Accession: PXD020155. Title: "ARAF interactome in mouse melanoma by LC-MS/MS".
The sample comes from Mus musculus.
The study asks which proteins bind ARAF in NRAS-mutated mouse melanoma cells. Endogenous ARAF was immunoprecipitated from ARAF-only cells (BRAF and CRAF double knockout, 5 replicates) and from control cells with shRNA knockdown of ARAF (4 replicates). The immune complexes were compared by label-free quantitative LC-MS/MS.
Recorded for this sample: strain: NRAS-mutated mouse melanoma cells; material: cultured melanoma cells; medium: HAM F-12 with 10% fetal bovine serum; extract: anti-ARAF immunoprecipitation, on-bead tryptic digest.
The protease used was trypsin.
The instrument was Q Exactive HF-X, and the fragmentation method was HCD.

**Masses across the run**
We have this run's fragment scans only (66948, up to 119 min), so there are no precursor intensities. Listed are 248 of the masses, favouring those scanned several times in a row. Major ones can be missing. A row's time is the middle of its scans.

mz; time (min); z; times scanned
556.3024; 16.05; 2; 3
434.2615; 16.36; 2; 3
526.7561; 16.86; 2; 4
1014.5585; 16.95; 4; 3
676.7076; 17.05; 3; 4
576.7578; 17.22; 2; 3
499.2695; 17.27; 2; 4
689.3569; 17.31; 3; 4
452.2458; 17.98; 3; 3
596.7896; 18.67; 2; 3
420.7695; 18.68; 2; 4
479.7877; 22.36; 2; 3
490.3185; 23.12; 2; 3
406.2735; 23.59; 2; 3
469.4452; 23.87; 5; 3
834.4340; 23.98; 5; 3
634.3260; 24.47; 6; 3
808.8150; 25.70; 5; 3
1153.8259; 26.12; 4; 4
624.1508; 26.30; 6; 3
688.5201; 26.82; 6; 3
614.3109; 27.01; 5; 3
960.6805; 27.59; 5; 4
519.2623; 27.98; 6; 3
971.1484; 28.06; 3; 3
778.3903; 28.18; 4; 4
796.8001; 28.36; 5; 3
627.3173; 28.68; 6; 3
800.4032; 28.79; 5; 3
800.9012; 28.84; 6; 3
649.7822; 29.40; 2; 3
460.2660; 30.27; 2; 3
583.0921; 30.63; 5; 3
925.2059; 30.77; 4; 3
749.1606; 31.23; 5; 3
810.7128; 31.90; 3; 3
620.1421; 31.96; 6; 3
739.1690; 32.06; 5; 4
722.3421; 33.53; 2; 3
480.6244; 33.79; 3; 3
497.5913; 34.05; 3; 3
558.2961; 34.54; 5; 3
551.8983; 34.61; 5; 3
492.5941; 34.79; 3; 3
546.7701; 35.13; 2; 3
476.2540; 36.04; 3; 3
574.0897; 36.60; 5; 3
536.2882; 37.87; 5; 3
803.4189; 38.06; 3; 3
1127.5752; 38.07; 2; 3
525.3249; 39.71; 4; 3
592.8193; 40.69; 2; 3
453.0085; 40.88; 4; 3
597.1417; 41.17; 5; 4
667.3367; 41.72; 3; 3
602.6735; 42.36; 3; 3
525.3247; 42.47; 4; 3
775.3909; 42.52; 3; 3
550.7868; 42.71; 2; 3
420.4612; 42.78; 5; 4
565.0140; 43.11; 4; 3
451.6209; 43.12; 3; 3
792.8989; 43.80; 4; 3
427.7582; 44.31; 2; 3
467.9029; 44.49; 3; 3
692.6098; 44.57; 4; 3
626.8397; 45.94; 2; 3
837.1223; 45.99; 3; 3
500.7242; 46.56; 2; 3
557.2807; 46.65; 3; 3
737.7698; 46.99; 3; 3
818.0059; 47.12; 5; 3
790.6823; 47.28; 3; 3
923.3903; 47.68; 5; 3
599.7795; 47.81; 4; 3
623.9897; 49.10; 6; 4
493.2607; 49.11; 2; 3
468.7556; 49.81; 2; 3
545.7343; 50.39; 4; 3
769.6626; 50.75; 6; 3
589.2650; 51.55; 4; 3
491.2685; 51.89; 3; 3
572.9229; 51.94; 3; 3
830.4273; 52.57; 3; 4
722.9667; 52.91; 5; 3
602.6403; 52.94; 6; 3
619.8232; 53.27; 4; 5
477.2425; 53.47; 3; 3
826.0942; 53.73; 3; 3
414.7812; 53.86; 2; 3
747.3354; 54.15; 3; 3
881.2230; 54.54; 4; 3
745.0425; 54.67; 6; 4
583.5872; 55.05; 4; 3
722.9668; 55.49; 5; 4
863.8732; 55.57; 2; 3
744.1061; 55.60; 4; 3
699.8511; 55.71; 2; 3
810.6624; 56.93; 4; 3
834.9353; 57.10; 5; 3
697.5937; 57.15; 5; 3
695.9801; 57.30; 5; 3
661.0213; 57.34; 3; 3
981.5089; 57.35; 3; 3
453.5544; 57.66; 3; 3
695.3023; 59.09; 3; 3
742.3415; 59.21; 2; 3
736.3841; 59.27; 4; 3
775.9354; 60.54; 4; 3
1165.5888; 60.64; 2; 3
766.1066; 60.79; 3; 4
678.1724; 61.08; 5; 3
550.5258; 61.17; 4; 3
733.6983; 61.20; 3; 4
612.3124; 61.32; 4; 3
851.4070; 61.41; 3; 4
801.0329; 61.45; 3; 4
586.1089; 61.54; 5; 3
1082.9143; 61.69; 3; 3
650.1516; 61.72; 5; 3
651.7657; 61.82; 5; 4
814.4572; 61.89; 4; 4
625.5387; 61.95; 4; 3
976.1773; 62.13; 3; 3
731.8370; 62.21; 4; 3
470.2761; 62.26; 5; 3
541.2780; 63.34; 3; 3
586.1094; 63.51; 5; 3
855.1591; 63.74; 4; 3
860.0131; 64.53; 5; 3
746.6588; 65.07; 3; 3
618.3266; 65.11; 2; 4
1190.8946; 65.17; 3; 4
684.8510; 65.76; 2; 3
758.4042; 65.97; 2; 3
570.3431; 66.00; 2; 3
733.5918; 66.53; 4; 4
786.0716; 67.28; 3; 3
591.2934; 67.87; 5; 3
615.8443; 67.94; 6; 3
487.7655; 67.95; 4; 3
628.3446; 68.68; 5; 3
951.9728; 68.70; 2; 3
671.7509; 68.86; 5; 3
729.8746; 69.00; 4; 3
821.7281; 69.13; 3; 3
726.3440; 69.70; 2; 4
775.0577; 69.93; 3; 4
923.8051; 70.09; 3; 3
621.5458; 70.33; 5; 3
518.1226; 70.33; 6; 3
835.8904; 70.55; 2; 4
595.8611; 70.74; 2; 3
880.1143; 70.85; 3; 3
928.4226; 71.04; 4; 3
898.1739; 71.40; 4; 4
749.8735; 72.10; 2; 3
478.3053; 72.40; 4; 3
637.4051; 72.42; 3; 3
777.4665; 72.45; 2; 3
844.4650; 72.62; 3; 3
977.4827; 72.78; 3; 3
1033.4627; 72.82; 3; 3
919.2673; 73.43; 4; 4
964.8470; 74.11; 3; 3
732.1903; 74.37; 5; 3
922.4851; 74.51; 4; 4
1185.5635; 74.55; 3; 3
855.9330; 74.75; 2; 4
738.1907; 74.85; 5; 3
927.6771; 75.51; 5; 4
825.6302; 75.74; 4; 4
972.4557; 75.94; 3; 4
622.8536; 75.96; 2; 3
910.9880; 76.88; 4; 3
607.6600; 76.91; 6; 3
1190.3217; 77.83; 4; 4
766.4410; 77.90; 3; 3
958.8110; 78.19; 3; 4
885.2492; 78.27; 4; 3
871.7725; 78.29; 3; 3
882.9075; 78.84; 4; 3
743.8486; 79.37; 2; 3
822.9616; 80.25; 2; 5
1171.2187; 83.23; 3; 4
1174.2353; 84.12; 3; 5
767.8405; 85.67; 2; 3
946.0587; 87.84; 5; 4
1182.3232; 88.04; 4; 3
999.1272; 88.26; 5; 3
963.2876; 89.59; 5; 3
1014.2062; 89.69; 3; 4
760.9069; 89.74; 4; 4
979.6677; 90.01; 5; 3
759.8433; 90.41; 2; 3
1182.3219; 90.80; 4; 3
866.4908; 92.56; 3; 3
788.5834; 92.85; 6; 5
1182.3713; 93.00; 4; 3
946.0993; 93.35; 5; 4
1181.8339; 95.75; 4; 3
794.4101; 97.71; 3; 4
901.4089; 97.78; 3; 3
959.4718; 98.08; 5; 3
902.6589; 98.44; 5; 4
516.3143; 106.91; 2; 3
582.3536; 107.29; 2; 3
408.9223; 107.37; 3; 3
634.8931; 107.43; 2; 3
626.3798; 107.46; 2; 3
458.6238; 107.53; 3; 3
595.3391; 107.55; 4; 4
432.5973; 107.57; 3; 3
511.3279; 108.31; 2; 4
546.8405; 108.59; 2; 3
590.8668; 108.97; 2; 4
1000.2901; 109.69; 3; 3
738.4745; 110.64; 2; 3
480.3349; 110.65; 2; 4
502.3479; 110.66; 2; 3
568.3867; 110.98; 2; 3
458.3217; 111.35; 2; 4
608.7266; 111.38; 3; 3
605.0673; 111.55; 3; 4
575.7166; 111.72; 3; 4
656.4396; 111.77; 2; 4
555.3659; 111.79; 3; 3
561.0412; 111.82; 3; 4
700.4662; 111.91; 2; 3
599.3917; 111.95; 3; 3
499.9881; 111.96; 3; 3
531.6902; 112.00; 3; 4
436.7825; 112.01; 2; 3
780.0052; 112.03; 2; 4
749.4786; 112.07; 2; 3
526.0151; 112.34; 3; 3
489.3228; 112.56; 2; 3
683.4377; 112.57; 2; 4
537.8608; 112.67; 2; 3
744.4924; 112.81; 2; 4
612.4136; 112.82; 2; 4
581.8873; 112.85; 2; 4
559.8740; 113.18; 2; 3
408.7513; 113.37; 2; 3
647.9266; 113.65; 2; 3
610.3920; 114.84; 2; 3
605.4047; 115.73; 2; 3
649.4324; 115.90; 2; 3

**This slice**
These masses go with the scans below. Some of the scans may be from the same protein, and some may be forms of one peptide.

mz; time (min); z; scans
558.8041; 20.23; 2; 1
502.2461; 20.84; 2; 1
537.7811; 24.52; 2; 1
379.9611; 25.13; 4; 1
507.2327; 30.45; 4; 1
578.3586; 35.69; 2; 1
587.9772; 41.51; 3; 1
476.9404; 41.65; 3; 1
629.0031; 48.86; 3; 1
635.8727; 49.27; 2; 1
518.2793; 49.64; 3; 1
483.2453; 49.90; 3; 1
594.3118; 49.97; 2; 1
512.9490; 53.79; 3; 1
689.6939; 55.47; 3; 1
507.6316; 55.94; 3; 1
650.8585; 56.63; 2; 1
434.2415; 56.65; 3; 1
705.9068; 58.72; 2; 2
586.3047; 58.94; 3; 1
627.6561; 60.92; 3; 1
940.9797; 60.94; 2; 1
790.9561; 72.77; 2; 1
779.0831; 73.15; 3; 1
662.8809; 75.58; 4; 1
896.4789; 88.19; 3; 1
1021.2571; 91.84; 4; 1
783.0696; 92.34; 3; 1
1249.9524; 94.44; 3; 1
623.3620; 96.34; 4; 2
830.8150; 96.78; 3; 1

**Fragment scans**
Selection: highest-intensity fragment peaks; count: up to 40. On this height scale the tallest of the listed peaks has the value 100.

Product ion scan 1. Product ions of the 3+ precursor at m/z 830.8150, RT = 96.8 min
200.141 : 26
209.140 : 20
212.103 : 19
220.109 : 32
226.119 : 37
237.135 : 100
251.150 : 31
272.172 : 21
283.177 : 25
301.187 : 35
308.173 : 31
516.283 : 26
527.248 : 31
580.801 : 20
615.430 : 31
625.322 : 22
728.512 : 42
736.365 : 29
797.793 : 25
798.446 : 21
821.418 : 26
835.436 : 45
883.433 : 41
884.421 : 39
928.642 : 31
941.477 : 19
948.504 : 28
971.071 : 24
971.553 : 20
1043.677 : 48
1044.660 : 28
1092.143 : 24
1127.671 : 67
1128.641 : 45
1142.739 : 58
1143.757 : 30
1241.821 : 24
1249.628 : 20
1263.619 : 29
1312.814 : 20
Candidate: VHAELADVLTEAVVDSILAIRKK (0.99)
Assignments: 615.430 is y5, 728.512 is y6, 928.642 is y8, 1043.677 is y9, 1142.739 is y10, 1312.814 is y12, 971.071 is y18^2, 1092.143 is y20^2, 1127.671 is y21^2, 797.793 is y22^3, 237.135 is b2, 308.173 is b3, 736.365 is b7, 835.436 is b8, 948.504 is b9, 1249.628 is b12, 625.322 is b12^2, 516.283 is b10-H2O^2, 580.801 is b11-H2O^2, 209.140 is a2

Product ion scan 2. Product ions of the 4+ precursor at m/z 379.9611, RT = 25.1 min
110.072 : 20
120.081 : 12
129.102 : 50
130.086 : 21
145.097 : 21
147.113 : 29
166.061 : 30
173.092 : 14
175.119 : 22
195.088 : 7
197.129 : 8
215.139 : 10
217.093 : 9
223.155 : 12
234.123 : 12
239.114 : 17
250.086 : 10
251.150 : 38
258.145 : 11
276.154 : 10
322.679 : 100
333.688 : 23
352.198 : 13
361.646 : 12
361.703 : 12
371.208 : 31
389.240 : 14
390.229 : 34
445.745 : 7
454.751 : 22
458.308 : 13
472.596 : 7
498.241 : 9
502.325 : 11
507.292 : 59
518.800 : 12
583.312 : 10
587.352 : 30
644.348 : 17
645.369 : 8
Candidate: THLEKEIATYRR (0.99)
Assignments: 175.119 is y1, 333.688 is y5^2, 390.229 is y6^2, 454.751 is y7^2, 518.800 is y8^2, 472.596 is y11^3, 239.114 is b2, 352.198 is b3, 445.745 is y7-H2O^2, 110.072 is imm H

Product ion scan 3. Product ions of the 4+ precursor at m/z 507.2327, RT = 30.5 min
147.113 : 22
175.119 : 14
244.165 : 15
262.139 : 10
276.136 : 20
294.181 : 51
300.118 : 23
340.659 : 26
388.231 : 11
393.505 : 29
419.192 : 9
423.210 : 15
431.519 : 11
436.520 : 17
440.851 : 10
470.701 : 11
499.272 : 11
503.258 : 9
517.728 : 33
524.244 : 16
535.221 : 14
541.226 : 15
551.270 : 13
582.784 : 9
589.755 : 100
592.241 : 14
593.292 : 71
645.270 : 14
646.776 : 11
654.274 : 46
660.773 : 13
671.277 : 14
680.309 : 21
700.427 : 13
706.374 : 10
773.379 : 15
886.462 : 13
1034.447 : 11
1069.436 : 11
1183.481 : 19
Candidate: RHEQEMEENHLPSDFK (0.99)
Assignments: 147.113 is y1, 294.181 is y2, 593.292 is y5, 706.374 is y6, 423.210 is b3, 551.270 is b4, 276.136 is b4^2, 680.309 is b5, 340.659 is b5^2, 470.701 is b7^2, 1069.436 is b8, 535.221 is b8^2, 1183.481 is b9, 592.241 is b9^2, 660.773 is b10^2, 440.851 is b10^3, 300.118 is internal PSD

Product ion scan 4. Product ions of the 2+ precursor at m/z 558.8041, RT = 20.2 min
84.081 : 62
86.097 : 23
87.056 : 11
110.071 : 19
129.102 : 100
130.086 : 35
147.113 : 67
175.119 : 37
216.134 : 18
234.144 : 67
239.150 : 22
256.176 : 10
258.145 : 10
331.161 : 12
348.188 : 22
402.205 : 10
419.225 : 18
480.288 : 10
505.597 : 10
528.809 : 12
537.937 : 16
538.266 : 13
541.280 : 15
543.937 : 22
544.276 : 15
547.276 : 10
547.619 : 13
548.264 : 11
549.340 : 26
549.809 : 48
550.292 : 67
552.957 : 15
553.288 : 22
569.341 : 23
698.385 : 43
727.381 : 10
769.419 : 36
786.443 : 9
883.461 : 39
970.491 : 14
Candidate: VRALEEANSK (0.99)
Assignments: 147.113 is y1, 234.144 is y2, 348.188 is y3, 419.225 is y4, 548.264 is y5, 256.176 is b2, 569.341 is b5, 698.385 is b6, 769.419 is b7, 883.461 is b8, 970.491 is b9, 129.102 is y1-H2O, 130.086 is y1-NH3, 216.134 is y2-H2O, 331.161 is y3-NH3, 239.150 is b2-NH3, 550.292 is parent-NH3^2, 84.081 is imm K-NH3, 86.097 is imm L/I, 87.056 is imm N

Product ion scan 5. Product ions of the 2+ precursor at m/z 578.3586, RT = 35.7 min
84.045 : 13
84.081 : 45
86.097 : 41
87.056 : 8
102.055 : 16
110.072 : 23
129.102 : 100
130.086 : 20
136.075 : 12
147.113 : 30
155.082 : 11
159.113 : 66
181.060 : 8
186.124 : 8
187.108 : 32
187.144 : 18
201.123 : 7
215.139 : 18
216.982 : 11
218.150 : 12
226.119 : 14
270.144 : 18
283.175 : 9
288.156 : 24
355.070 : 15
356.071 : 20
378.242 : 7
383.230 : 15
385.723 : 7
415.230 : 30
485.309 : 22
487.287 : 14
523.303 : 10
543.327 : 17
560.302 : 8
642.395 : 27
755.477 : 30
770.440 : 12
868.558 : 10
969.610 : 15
Candidate: SVTLLVKGPNK (0.99)
Assignments: 147.113 is y1, 415.230 is y4, 543.327 is y5, 642.395 is y6, 755.477 is y7, 378.242 is y7^2, 868.558 is y8, 969.610 is y9, 485.309 is y9^2, 187.108 is b2, 288.156 is b3, 129.102 is y1-H2O, 130.086 is y1-NH3, 270.144 is b3-H2O, 383.230 is b4-H2O, 159.113 is a2, 155.082 is internal GP, 186.124 is internal KG, 187.144 is internal TL-CO, 201.123 is internal VT, 215.139 is internal TL, 283.175 is internal KGP, 84.081 is imm K-NH3, 86.097 is imm L/I, 87.056 is imm N

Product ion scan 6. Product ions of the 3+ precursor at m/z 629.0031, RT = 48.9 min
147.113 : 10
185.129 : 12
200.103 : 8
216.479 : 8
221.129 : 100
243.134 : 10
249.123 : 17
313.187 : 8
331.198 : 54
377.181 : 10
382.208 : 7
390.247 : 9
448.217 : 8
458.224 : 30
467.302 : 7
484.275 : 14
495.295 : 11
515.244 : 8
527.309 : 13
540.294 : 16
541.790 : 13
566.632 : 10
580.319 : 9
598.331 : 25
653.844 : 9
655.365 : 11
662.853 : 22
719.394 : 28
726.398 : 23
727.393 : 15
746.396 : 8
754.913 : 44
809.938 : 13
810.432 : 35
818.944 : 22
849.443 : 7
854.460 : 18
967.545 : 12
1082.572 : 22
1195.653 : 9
Candidate: TFQALEIDLQAQHSRK (0.99)
Assignments: 147.113 is y1, 390.247 is y3, 527.309 is y4, 655.365 is y5, 726.398 is y6, 854.460 is y7, 967.545 is y8, 484.275 is y8^2, 1082.572 is y9, 541.790 is y9^2, 1195.653 is y10, 598.331 is y10^2, 662.853 is y11^2, 719.394 is y12^2, 754.913 is y13^2, 818.944 is y14^2, 249.123 is b2, 377.181 is b3, 448.217 is b4, 653.844 is y11-H2O^2, 746.396 is y13-NH3^2, 809.938 is y14-H2O^2, 810.432 is y14-NH3^2, 221.129 is a2, 185.129 is internal AL, 200.103 is internal QA, 243.134 is internal LE, 313.187 is internal QAL

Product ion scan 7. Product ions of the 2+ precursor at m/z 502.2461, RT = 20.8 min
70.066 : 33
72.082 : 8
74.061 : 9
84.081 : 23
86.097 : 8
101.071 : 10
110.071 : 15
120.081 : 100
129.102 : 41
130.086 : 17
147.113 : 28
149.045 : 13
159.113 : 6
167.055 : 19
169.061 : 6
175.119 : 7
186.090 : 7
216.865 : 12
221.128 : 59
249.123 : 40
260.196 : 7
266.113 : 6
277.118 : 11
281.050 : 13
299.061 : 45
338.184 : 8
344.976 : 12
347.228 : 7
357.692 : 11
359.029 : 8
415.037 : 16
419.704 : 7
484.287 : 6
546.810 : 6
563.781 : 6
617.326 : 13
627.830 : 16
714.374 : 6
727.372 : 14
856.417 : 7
Candidate: FENEHSLK (0.99)
Assignments: 147.113 is y1, 260.196 is y2, 347.228 is y3, 484.287 is y4, 727.372 is y6, 856.417 is y7, 277.118 is b2, 129.102 is y1-H2O, 130.086 is y1-NH3, 419.704 is y7-H2O^2, 249.123 is a2, 338.184 is internal HSL, 84.081 is imm K-NH3, 86.097 is imm L/I, 110.071 is imm H, 120.081 is imm F

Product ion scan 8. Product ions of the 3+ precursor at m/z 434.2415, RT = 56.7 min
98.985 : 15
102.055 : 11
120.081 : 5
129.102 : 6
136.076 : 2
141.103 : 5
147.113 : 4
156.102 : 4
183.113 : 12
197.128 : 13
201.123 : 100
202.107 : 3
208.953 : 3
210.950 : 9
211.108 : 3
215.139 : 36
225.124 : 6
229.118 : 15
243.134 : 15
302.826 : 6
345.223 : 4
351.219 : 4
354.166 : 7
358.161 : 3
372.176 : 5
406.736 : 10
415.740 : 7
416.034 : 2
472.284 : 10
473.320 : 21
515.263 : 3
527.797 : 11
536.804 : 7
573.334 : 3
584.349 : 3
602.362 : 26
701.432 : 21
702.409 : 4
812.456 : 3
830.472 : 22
Candidate: DLEIEVEGLRK (0.99)
Assignments: 147.113 is y1, 473.320 is y4, 602.362 is y5, 701.432 is y6, 351.219 is y6^2, 830.472 is y7, 415.740 is y7^2, 472.284 is y8^2, 536.804 is y9^2, 229.118 is b2, 358.161 is b3, 129.102 is y1-H2O, 584.349 is y5-H2O, 812.456 is y7-H2O, 406.736 is y7-H2O^2, 527.797 is y9-H2O^2, 211.108 is b2-H2O, 201.123 is a2, 215.139 is internal LE-CO, 225.124 is internal LE-H2O, 243.134 is internal LE, 354.166 is internal EIE-H2O, 372.176 is internal EIE, 102.055 is imm E

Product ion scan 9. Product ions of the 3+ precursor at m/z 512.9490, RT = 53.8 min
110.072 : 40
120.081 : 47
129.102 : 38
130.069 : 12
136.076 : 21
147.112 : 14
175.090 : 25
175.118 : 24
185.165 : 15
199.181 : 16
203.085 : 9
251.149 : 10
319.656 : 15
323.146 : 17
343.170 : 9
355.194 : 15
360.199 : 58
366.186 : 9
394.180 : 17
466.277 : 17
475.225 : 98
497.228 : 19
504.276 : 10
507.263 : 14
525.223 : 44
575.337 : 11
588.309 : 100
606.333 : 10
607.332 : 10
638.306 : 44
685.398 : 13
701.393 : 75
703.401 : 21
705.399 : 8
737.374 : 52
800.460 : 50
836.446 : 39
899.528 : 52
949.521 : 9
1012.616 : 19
Candidate: MANAHIVVLIDNAR (0.99)
Assignments: 175.118 is y1, 360.199 is y3, 475.225 is y4, 588.309 is y5, 701.393 is y6, 800.460 is y7, 899.528 is y8, 1012.616 is y9, 575.337 is y10^2, 703.401 is y13^2, 203.085 is b2, 525.223 is b5, 638.306 is b6, 319.656 is b6^2, 737.374 is b7, 836.446 is b8, 949.521 is b9, 343.170 is y3-NH3, 175.090 is a2, 497.228 is a5, 251.149 is internal HI, 323.146 is internal NAH, 394.180 is internal ANAH, 110.072 is imm H

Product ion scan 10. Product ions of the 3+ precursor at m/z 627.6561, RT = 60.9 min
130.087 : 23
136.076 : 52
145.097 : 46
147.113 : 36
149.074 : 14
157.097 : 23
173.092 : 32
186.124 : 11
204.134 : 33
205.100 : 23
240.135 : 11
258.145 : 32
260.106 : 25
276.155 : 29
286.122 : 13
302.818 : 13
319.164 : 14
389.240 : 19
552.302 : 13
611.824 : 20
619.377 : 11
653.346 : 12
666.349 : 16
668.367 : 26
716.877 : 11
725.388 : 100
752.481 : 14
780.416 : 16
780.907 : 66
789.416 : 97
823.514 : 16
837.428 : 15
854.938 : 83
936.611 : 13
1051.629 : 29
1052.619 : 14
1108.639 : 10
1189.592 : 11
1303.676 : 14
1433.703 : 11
Candidate: ATMQNLNDRLATYLEK (0.99)
Assignments: 147.113 is y1, 276.155 is y2, 389.240 is y3, 552.302 is y4, 653.346 is y5, 611.824 is y10^2, 668.367 is y11^2, 725.388 is y12^2, 789.416 is y13^2, 854.938 is y14^2, 173.092 is b2, 130.087 is y1-NH3, 258.145 is y2-H2O, 716.877 is y12-NH3^2, 780.416 is y13-H2O^2, 780.907 is y13-NH3^2, 286.122 is b3-H2O, 145.097 is a2, 260.106 is internal MQ, 136.076 is imm Y

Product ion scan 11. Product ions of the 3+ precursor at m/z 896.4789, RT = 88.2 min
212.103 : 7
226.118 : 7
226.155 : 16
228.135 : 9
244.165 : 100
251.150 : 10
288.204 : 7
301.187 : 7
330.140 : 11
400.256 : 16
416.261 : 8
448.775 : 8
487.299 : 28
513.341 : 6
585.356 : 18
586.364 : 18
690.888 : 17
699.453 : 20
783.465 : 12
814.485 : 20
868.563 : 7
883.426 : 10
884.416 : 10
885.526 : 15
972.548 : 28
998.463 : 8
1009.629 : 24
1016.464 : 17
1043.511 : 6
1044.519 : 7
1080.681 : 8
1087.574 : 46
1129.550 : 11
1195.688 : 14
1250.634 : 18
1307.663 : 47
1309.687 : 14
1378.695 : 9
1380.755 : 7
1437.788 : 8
Candidate: ALRMLPTIIADNAGYDSADLVAQLR (0.99)
Assignments: 288.204 is y2, 416.261 is y3, 487.299 is y4, 586.364 is y5, 699.453 is y6, 814.485 is y7, 885.526 is y8, 972.548 is y9, 1087.574 is y10, 1250.634 is y11, 1307.663 is y12, 1378.695 is y13, 585.356 is b5, 783.465 is b7, 448.775 is b8^2, 1009.629 is b9, 1195.688 is b11, 1380.755 is b13, 690.888 is b13^2, 1437.788 is b14

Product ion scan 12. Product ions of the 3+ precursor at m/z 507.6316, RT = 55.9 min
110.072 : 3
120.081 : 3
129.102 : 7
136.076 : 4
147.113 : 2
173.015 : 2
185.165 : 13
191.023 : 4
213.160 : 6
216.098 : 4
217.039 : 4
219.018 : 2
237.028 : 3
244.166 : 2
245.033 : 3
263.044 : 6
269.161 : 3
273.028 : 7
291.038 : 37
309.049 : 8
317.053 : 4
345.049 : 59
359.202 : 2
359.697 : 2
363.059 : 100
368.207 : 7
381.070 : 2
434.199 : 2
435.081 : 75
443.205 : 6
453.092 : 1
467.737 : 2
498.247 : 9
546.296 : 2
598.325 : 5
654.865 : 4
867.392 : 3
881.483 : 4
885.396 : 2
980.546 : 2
Candidate: IVLSQVNEIQKHI (0.90)
Assignments: 269.161 is y2, 881.483 is y7, 980.546 is y8, 598.325 is y10^2, 654.865 is y11^2, 213.160 is b2, 546.296 is y9-NH3^2, 185.165 is a2, 110.072 is imm H

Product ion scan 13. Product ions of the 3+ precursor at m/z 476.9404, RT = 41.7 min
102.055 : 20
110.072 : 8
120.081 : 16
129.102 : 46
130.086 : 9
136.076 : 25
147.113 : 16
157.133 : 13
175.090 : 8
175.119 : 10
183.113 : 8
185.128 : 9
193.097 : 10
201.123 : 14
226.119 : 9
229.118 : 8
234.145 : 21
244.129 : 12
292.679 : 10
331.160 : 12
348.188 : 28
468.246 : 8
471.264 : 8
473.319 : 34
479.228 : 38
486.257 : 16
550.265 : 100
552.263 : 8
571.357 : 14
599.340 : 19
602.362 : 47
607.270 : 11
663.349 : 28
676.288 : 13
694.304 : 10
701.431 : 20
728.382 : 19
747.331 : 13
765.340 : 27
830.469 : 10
Compared with scan 8, this peptide measures about 128.10 Da heavier. Shared peaks include scan 8's y1, y4, y5, y6 and y7. Shifted by that mass: that scan's b3 to 486.257 (b4 here).
Candidate: KDLEIEVEGLRK (0.99)
Assignments: 147.113 is y1, 473.319 is y4, 602.362 is y5, 701.431 is y6, 830.469 is y7, 244.129 is b2, 486.257 is b4, 599.340 is b5, 728.382 is b6, 129.102 is y1-H2O, 130.086 is y1-NH3, 292.679 is y5-H2O^2, 226.119 is b2-H2O, 468.246 is b4-H2O, 471.264 is parent-NH3^3, 102.055 is imm E
Further peaks fit a co-eluting peptide: DKFTDSAIAMNSK [z=3] - 234.145 is y2, 348.188 is y3, 479.228 is y4, 550.265 is y5, 607.270 is b5, 663.349 is y6, 694.304 is b6, 765.340 is b7

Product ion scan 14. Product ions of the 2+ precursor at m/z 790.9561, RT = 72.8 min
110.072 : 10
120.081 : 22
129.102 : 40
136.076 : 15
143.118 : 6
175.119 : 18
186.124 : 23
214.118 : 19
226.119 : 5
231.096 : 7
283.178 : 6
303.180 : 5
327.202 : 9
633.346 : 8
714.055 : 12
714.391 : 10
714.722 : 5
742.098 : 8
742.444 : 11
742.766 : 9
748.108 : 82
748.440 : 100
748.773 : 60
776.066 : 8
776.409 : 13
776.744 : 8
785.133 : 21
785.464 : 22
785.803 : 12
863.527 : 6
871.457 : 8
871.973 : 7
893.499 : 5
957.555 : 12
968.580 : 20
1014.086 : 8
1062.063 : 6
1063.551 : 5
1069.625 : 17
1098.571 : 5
Candidate: GLNGGITPLNSISPLK (0.60)
Assignments: 968.580 is y9, 1069.625 is y10, 129.102 is y1-H2O, 143.118 is a2

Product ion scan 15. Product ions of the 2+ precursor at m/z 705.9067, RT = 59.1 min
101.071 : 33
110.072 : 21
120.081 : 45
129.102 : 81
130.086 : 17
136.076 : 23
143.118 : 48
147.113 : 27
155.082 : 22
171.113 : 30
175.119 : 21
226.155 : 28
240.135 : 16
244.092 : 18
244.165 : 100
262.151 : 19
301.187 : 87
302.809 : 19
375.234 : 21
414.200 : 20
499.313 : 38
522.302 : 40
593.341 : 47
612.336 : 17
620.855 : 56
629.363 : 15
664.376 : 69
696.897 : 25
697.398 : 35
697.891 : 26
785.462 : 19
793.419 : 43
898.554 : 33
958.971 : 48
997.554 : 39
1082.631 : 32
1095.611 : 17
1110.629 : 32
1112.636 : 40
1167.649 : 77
Candidate: GLQDVLRTNLGPK (0.99)
Assignments: 147.113 is y1, 244.165 is y2, 301.187 is y3, 629.363 is y6, 785.462 is y7, 898.554 is y8, 499.313 is y9^2, 1112.636 is y10, 620.855 is y11^2, 171.113 is b2, 414.200 is b4, 997.554 is b9, 1110.629 is b10, 1167.649 is b11, 129.102 is y1-H2O, 130.086 is y1-NH3, 226.155 is y2-H2O, 612.336 is y6-NH3, 1095.611 is y10-NH3, 143.118 is a2, 1082.631 is a10, 696.897 is parent-H2O^2, 697.398 is parent-NH3^2, 155.082 is internal GP, 244.092 is internal QD, 101.071 is imm Q
Further peaks fit a co-eluting peptide: KEKPELAEPSHLNGPSSDLEAAFLSR [z=4] - 175.119 is y1, 262.151 is y2, 375.234 is y3, 522.302 is y4, 593.341 is y5, 664.376 is y6, 793.419 is y7

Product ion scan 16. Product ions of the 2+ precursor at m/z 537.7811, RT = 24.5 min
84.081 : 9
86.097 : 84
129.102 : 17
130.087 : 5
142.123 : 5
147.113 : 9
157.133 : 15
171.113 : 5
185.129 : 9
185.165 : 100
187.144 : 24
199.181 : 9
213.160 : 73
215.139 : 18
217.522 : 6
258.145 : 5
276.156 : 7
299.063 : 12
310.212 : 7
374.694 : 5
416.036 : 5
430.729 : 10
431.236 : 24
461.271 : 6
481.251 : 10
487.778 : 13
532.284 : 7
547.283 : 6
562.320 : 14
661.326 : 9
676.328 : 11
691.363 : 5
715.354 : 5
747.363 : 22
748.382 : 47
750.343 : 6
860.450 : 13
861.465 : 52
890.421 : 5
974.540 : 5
Candidate: AITQESVNGR (0.90)
Assignments: 532.284 is y5, 661.326 is y6, 890.421 is y8, 185.129 is b2, 157.133 is a2, 86.097 is imm L/I
Further peaks fit a co-eluting peptide: LTIAEERDK [z=2] - 147.113 is y1, 215.139 is b2, 547.283 is y4, 676.328 is y5, 747.363 is y6, 860.450 is y7

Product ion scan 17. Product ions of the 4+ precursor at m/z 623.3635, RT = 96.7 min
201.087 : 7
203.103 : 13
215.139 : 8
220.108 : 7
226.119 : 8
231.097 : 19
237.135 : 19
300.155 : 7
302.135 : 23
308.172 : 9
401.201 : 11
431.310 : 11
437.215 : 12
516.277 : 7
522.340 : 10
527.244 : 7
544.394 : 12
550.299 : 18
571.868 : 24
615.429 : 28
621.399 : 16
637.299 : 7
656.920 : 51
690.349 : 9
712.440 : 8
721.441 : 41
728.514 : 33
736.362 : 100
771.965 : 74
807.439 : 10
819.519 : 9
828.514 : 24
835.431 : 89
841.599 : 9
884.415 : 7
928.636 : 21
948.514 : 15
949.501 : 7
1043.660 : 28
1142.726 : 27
The same neutral mass as scan 1, at another charge and at about the same time. Recurring here: that scan's b7, b8, b9, y5, y6, y8, y9 and y10.
Candidate: VHAELADVLTEAVVDSILAIRKK (0.99)
Assignments: 431.310 is y3, 544.394 is y4, 615.429 is y5, 728.514 is y6, 841.599 is y7, 928.636 is y8, 1043.660 is y9, 1142.726 is y10, 571.868 is y10^2, 621.399 is y11^2, 656.920 is y12^2, 721.441 is y13^2, 771.965 is y14^2, 828.514 is y15^2, 237.135 is b2, 308.172 is b3, 437.215 is b4, 550.299 is b5, 736.362 is b7, 835.431 is b8, 948.514 is b9, 712.440 is y13-H2O^2, 516.277 is b10-H2O^2, 807.439 is a8, 201.087 is internal AE, 203.103 is internal TE-CO, 215.139 is internal LT, 231.097 is internal TE, 300.155 is internal LAD, 302.135 is internal TEA, 401.201 is internal TEAV

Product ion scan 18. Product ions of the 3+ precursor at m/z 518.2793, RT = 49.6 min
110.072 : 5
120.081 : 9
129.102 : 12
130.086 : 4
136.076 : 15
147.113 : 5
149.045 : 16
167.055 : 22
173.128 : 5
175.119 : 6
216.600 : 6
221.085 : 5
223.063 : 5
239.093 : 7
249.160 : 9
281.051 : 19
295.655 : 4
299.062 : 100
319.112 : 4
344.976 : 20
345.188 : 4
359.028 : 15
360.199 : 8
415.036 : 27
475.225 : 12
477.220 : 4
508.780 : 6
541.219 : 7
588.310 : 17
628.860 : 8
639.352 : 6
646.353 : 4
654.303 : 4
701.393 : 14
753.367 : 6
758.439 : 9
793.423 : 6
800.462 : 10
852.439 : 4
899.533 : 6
Relative to scan 9, this peptide measures about 15.99 Da heavier. Recurring here: scan 9's y1, y3, y4, y5, y6, y7 and y8. Shifted by that mass: that scan's b5 to 541.219, b6 to 654.303, b7 to 753.367, b8 to 852.439.
Candidate: M[+15.9949]ANAHIVVLIDNAR (0.99)
Assignments: 175.119 is y1, 360.199 is y3, 475.225 is y4, 588.310 is y5, 701.393 is y6, 800.462 is y7, 899.533 is y8, 541.219 is b5, 654.303 is b6, 753.367 is b7, 852.439 is b8, 477.220 is b5-CH4SO, 110.072 is imm H

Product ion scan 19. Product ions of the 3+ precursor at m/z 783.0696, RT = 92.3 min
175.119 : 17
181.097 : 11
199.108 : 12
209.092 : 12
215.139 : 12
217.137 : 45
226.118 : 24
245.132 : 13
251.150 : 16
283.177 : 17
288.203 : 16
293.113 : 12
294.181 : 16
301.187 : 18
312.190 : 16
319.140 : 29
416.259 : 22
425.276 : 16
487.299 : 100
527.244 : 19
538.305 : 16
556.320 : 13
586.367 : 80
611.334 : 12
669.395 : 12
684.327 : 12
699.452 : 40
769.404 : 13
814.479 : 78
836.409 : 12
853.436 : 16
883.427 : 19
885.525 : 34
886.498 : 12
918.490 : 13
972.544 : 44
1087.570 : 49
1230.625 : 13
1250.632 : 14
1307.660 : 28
Compared with scan 11, this peptide measures about 340.23 Da lighter. The peaks in common include scan 11's y5, y6, y7, y8, y9, y10, y11 and y12. Moved by the same mass: that scan's b5 to 245.132 (b2 here), b9 to 669.395 (b6 here).
Candidate: MLPTIIADNAGYDSADLVAQLR (0.99)
Assignments: 175.119 is y1, 288.203 is y2, 416.259 is y3, 487.299 is y4, 586.367 is y5, 699.452 is y6, 814.479 is y7, 885.525 is y8, 972.544 is y9, 1087.570 is y10, 1250.632 is y11, 1307.660 is y12, 245.132 is b2, 556.320 is b5, 669.395 is b6, 538.305 is b5-H2O, 217.137 is a2, 181.097 is internal PT-H2O, 199.108 is internal PT, 215.139 is internal TI, 294.181 is internal LPT-H2O, 312.190 is internal LPT, 425.276 is internal LPTI

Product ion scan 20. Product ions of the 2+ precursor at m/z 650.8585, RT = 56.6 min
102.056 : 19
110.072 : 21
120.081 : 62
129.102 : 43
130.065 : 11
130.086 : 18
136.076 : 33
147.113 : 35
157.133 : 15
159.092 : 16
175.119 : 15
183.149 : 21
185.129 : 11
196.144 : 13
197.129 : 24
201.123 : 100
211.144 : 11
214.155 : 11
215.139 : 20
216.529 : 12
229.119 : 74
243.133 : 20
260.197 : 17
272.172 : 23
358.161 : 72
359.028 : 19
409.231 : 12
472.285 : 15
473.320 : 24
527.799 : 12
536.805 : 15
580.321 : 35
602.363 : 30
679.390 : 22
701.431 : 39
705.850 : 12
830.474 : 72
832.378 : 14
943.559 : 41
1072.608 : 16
The same neutral mass as scan 8, at another charge and at about the same time. Shared peaks include scan 8's b3, y1, y4, y5, y6, y7, y8^2 and y9^2.
Candidate: DLEIEVEGLRK (0.99)
Assignments: 147.113 is y1, 473.320 is y4, 602.363 is y5, 701.431 is y6, 830.474 is y7, 943.559 is y8, 472.285 is y8^2, 1072.608 is y9, 536.805 is y9^2, 229.119 is b2, 358.161 is b3, 129.102 is y1-H2O, 130.086 is y1-NH3, 527.799 is y9-H2O^2, 201.123 is a2, 215.139 is internal LE-CO, 243.133 is internal LE, 102.056 is imm E

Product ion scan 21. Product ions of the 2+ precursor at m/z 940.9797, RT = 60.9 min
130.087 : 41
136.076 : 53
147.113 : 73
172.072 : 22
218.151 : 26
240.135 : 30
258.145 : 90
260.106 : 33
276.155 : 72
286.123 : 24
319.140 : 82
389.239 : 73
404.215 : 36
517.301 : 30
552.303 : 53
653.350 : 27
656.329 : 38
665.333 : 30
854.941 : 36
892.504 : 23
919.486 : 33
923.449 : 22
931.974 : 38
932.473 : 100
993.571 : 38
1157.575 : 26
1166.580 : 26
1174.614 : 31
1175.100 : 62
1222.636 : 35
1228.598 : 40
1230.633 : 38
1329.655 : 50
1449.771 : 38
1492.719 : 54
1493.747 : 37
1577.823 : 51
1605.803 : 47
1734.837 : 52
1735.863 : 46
The same neutral mass as scan 10, in a different charge state and at about the same time. Shared peaks include scan 10's y1, y2, y3, y4, y5 and y14^2.
Candidate: ATMQNLNDRLATYLEK (0.99)
Assignments: 147.113 is y1, 276.155 is y2, 389.239 is y3, 552.303 is y4, 653.350 is y5, 993.571 is y8, 1222.636 is y10, 1449.771 is y12, 1577.823 is y13, 854.941 is y14^2, 1157.575 is b10, 1228.598 is b11, 1329.655 is b12, 665.333 is b12^2, 1492.719 is b13, 1605.803 is b14, 1734.837 is b15, 130.087 is y1-NH3, 258.145 is y2-H2O, 286.123 is b3-H2O, 656.329 is b12-H2O^2, 931.974 is parent-H2O^2, 932.473 is parent-NH3^2, 260.106 is internal MQ, 136.076 is imm Y

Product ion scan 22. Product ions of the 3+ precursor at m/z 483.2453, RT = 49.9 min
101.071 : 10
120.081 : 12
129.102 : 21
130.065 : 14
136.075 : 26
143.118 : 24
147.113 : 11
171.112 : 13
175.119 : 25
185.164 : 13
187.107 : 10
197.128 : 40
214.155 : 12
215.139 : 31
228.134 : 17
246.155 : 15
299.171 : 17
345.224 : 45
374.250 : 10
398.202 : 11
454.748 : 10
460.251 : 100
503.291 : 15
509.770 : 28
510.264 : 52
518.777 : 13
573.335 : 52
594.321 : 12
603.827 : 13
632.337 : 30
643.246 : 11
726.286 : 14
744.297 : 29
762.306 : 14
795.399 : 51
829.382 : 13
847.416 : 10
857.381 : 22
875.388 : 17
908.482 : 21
Candidate: EMDRETLIDVAR (0.99)
Assignments: 175.119 is y1, 246.155 is y2, 345.224 is y3, 460.251 is y4, 573.335 is y5, 594.321 is y10^2, 762.306 is b6, 875.388 is b7, 643.246 is b5-H2O, 744.297 is b6-H2O, 857.381 is b7-H2O
Further peaks fit a co-eluting peptide: ELAVQIYEEARK [z=3] - 147.113 is y1, 374.250 is y3, 503.291 is y4, 632.337 is y5, 795.399 is y6, 908.482 is y7

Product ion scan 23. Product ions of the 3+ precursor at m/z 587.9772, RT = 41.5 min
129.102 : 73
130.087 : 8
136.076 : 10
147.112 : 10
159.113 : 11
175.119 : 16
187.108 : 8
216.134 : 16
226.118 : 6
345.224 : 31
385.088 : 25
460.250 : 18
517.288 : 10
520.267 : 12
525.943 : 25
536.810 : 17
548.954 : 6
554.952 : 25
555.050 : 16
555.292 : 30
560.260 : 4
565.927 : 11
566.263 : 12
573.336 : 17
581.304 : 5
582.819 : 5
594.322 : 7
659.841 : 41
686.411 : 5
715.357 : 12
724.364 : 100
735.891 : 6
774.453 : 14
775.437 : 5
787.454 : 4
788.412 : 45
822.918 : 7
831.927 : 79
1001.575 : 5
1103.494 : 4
Relative to scan 22, this peptide measures about 314.20 Da heavier. Shared peaks include that scan's y1, y3, y4, y5 and y10^2.
Candidate: VSKEMDRETLIDVAR (0.99)
Assignments: 175.119 is y1, 345.224 is y3, 460.250 is y4, 573.336 is y5, 686.411 is y6, 536.810 is y9^2, 594.322 is y10^2, 659.841 is y11^2, 724.364 is y12^2, 788.412 is y13^2, 525.943 is y13^3, 831.927 is y14^2, 554.952 is y14^3, 187.108 is b2, 715.357 is y12-H2O^2, 822.918 is y14-H2O^2, 159.113 is a2, 216.134 is internal SK, 555.292 is y14^3 13C

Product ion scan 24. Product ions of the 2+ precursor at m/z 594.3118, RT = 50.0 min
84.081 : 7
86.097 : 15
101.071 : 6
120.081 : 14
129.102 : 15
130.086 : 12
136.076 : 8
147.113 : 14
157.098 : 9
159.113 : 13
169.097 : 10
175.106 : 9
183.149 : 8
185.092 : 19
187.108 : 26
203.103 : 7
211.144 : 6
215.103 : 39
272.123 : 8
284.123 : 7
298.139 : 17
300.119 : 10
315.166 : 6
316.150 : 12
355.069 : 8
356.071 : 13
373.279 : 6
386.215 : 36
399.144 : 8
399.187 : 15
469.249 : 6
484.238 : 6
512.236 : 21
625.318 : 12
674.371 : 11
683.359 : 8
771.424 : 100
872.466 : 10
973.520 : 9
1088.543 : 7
Candidate: VDTTPGEDLIK (0.99)
Assignments: 147.113 is y1, 373.279 is y3, 674.371 is y6, 771.424 is y7, 386.215 is y7^2, 872.466 is y8, 973.520 is y9, 1088.543 is y10, 215.103 is b2, 316.150 is b3, 129.102 is y1-H2O, 130.086 is y1-NH3, 298.139 is b3-H2O, 399.187 is b4-H2O, 187.108 is a2, 175.106 is internal TT-CO, 185.092 is internal TT-H2O, 203.103 is internal TT, 284.123 is internal PGE, 512.236 is internal PGEDL, 625.318 is internal PGEDLI, 84.081 is imm K-NH3, 86.097 is imm L/I

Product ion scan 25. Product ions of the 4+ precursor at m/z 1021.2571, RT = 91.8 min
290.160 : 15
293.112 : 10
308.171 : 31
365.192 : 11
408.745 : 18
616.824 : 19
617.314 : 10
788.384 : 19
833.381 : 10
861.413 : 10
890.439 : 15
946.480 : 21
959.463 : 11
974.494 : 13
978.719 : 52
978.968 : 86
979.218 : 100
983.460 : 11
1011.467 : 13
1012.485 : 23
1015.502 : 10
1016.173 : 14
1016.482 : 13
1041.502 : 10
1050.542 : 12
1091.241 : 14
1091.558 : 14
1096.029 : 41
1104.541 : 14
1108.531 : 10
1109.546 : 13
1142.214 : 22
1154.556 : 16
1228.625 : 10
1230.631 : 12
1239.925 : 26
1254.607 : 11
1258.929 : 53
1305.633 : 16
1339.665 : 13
Candidate: AVHGFFTSNNATRDFLLPFLEEPMDTEADLQFRPR (0.60)
Assignments: 408.745 is y6^2, 616.824 is y10^2, 788.384 is y13^2, 1096.029 is y18^2, 1239.925 is y31^3, 1258.929 is y32^3, 978.719 is y33^4, 308.171 is b3, 365.192 is b4, 833.381 is b15^2, 946.480 is b17^2, 290.160 is b3-H2O, 978.968 is y33^4 13C, 979.218 is y33^4 13C2

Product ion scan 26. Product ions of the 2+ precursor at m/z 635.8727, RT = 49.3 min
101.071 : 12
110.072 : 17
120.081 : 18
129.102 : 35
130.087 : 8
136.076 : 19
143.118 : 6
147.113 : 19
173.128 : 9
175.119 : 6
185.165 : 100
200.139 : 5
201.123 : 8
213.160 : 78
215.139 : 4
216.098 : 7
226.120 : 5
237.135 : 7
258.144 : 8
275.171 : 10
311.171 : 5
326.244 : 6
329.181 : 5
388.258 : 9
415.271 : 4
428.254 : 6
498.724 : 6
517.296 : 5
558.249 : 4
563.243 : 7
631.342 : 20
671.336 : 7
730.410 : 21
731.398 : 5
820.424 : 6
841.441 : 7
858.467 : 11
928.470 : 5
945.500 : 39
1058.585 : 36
Against scan 12, the neutral mass is about 250.14 Da lighter. Shared peaks include that scan's b2. Shifted by that mass: scan 12's y7 to 631.342 (y5 here), y8 to 730.410 (y6 here).
Candidate: IVLSQVNEIQK (0.99)
Assignments: 147.113 is y1, 275.171 is y2, 388.258 is y3, 517.296 is y4, 631.342 is y5, 730.410 is y6, 858.467 is y7, 945.500 is y8, 1058.585 is y9, 213.160 is b2, 326.244 is b3, 129.102 is y1-H2O, 130.087 is y1-NH3, 258.144 is y2-NH3, 841.441 is y7-NH3, 928.470 is y8-NH3, 185.165 is a2, 173.128 is internal LS-CO, 201.123 is internal LS, 216.098 is internal SQ, 311.171 is internal LSQ-H2O, 329.181 is internal LSQ, 101.071 is imm Q

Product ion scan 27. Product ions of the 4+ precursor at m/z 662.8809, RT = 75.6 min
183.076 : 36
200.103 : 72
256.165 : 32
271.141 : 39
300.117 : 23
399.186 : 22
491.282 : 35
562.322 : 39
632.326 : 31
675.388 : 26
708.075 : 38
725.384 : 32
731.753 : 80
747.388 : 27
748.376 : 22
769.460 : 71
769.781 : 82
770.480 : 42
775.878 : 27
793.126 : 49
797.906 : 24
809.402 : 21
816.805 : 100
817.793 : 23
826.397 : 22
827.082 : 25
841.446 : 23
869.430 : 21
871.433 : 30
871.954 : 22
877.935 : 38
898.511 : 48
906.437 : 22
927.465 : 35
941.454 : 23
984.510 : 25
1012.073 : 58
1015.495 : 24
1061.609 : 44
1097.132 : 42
Candidate: AQAALAVNISAARGLQDVLRTNLGPK via the M+1 peak (0.90)
Assignments: 898.511 is y17^2, 1012.073 is y19^2, 1061.609 is y20^2, 708.075 is y20^3, 1097.132 is y21^2, 731.753 is y21^3, 793.126 is y23^3, 816.805 is y24^3, 200.103 is b2, 271.141 is b3, 183.076 is b2-NH3, 256.165 is internal AAL

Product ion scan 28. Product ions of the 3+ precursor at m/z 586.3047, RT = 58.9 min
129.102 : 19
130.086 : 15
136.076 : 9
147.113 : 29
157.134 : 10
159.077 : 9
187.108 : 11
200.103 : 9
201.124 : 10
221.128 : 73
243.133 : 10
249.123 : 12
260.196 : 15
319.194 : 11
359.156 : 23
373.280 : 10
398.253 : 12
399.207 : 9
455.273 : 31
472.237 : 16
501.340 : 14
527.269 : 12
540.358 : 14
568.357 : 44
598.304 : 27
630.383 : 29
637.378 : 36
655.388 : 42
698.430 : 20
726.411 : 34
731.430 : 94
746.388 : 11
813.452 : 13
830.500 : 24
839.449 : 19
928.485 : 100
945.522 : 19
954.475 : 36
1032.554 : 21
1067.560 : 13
Compared with scan 6, this peptide measures about 128.10 Da lighter. Recurring here: that scan's b2. Shifted by that mass: scan 6's y4 to 399.207 (y3 here), y5 to 527.269 (y4 here), y6 to 598.304 (y5 here), y8 to 839.449 (y7 here), y9 to 954.475 (y8 here).
Candidate: TFQALEIDLQAQHSR (0.99)
Assignments: 399.207 is y3, 527.269 is y4, 598.304 is y5, 839.449 is y7, 954.475 is y8, 1067.560 is y9, 249.123 is b2, 746.388 is y13-NH3^2, 221.128 is a2
Further peaks fit a co-eluting peptide: RLQGLSASDVTEQIIK [z=3] - 147.113 is y1, 260.196 is y2, 373.280 is y3, 398.253 is b3, 455.273 is b4, 501.340 is y4, 568.357 is b5, 630.383 is y5, 655.388 is b6, 731.430 is y6, 813.452 is b8, 830.500 is y7, 928.485 is b9, 945.522 is y8, 1032.554 is y9

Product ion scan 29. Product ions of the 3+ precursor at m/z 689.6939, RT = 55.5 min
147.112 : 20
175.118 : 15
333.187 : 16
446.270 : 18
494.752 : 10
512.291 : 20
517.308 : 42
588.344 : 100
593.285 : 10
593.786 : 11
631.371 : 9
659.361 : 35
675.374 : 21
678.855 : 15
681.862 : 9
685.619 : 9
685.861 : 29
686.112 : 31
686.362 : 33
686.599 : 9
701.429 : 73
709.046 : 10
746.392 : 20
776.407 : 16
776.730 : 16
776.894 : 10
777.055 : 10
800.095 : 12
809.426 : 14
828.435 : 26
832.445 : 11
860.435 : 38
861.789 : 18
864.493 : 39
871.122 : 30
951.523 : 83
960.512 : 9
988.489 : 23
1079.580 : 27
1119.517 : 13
Candidate: GAGRVAFSNQQSYIAAISAR (0.99)
Assignments: 175.118 is y1, 333.187 is y3, 446.270 is y4, 517.308 is y5, 588.344 is y6, 701.429 is y7, 864.493 is y8, 951.523 is y9, 1079.580 is y10, 512.291 is b6, 659.361 is b7, 746.392 is b8, 860.435 is b9, 988.489 is b10, 494.752 is b10^2, 593.285 is b12-H2O^2, 593.786 is b12-NH3^2, 832.445 is a9

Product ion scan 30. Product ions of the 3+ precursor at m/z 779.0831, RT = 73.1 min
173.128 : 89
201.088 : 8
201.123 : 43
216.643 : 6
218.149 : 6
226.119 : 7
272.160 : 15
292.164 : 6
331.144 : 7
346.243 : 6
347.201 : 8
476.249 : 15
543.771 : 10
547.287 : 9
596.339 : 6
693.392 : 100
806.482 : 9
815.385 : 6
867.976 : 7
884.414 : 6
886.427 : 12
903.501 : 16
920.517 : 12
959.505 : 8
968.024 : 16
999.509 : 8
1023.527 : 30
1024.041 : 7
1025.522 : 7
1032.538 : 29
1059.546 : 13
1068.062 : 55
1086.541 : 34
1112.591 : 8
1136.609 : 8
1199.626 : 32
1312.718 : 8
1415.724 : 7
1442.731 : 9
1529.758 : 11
Candidate: none found

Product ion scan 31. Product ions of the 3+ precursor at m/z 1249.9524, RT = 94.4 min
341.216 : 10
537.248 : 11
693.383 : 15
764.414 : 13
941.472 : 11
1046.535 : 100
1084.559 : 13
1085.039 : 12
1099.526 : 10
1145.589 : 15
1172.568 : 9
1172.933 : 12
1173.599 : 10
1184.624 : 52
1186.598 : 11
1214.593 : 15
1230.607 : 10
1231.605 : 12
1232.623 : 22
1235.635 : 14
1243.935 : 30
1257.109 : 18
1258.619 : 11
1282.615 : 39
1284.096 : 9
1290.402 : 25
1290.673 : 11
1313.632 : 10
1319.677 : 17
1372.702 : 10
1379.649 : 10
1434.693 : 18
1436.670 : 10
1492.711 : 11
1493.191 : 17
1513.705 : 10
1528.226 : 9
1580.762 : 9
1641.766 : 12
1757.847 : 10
Candidate: AAREALLSSAVDHGSDEARFWQDLMNIAGTTLSSK (0.60)
Assignments: 693.383 is y7, 764.414 is y8, 1084.559 is y19^2, 1282.615 is y23^2, 1184.624 is b12, 1580.762 is b16, 1257.109 is b23^2, 1313.632 is b24^2, 1492.711 is b27^2, 1528.226 is b28^2, 1757.847 is b33^2, 1243.935 is parent-H2O^3

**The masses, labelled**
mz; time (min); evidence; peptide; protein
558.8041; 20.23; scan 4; VRALEEANSK; Krt23 (or a close relative), a contaminant
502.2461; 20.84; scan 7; FENEHSLK; Krt23 (or a close relative), a contaminant
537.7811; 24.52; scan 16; AITQESVNGR; Krt23 (or a close relative), a contaminant
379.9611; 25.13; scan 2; THLEKEIATYRR; Krt23 (or a close relative), a contaminant
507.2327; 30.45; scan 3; RHEQEMEENHLPSDFK; Krt23 (or a close relative), a contaminant
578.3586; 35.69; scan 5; SVTLLVKGPNK; Cct6a (or a close relative)
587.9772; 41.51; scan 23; VSKEMDRETLIDVAR; Cct6a
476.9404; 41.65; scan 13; KDLEIEVEGLRK; Krt23 (or a close relative), a contaminant
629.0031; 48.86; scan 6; TFQALEIDLQAQHSRK; Krt23 (or a close relative), a contaminant
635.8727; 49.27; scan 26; IVLSQVNEIQK; Krt23 (or a close relative), a contaminant
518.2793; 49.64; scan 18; M[+15.9949]ANAHIVVLIDNAR; Krt23 (or a close relative), a contaminant
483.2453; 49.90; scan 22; EMDRETLIDVAR; Cct6a
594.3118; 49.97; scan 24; VDTTPGEDLIK; Krt23 (or a close relative), a contaminant
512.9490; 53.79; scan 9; MANAHIVVLIDNAR; Krt23 (or a close relative), a contaminant
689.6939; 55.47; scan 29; GAGRVAFSNQQSYIAAISAR; Cpeb4 (or a close relative)
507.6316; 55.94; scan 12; IVLSQVNEIQKHI; Krt23 (or a close relative), a contaminant
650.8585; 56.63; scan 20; DLEIEVEGLRK; Krt23 (or a close relative), a contaminant
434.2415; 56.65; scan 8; DLEIEVEGLRK; Krt23 (or a close relative), a contaminant
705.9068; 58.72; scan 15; GLQDVLRTNLGPK; Cct6a
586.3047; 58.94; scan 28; TFQALEIDLQAQHSR; Krt23 (or a close relative), a contaminant
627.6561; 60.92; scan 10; ATMQNLNDRLATYLEK; Krt23 (or a close relative), a contaminant
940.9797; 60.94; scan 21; ATMQNLNDRLATYLEK; Krt23 (or a close relative), a contaminant
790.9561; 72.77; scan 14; GLNGGITPLNSISPLK (uncertain); Cpeb4, if the peptide is right
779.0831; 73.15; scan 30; unlabelled; -
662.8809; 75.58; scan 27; AQAALAVNISAARGLQDVLRTNLGPK via the M+1 peak; Cct6a
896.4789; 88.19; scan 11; ALRMLPTIIADNAGYDSADLVAQLR; Cct2
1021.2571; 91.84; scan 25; AVHGFFTSNNATRDFLLPFLEEPMDTEADLQFRPR (uncertain); Psmd3, if the peptide is right
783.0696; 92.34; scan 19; MLPTIIADNAGYDSADLVAQLR; Cct2
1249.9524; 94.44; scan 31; AAREALLSSAVDHGSDEARFWQDLMNIAGTTLSSK (uncertain); Cct2, if the peptide is right
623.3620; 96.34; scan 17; VHAELADVLTEAVVDSILAIRKK; Cct6a
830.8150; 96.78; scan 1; VHAELADVLTEAVVDSILAIRKK; Cct6a

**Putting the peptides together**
- Scans 1, 5, 15, 17, 22, 23 and 27: 6 peptides of T-complex protein 1 subunit zeta (Cct6a, P80317). These scans cover residues 16-41, 139-153, 160-182 and 371-381 of its 531 residues. 1 of the peptides could also come from a close relative.
- Scans 2, 3, 4, 6, 7, 8, 9, 10, 12, 13, 16, 18, 20, 21, 24, 26 and 28: 14 peptides of Keratin, type I cytoskeletal 23 (Krt23, Q99PS0), a common contaminant. These scans cover residues 74-99, 138-151, 161-180, 209-224, 229-239, 293-308, 362-373 and 400-422 of its 422 residues.
- Scans 11 and 19: 2 peptides of T-complex protein 1 subunit beta (Cct2, P80314). These scans cover residues 442-466 of its 535 residues. Scan 31 may belong here too.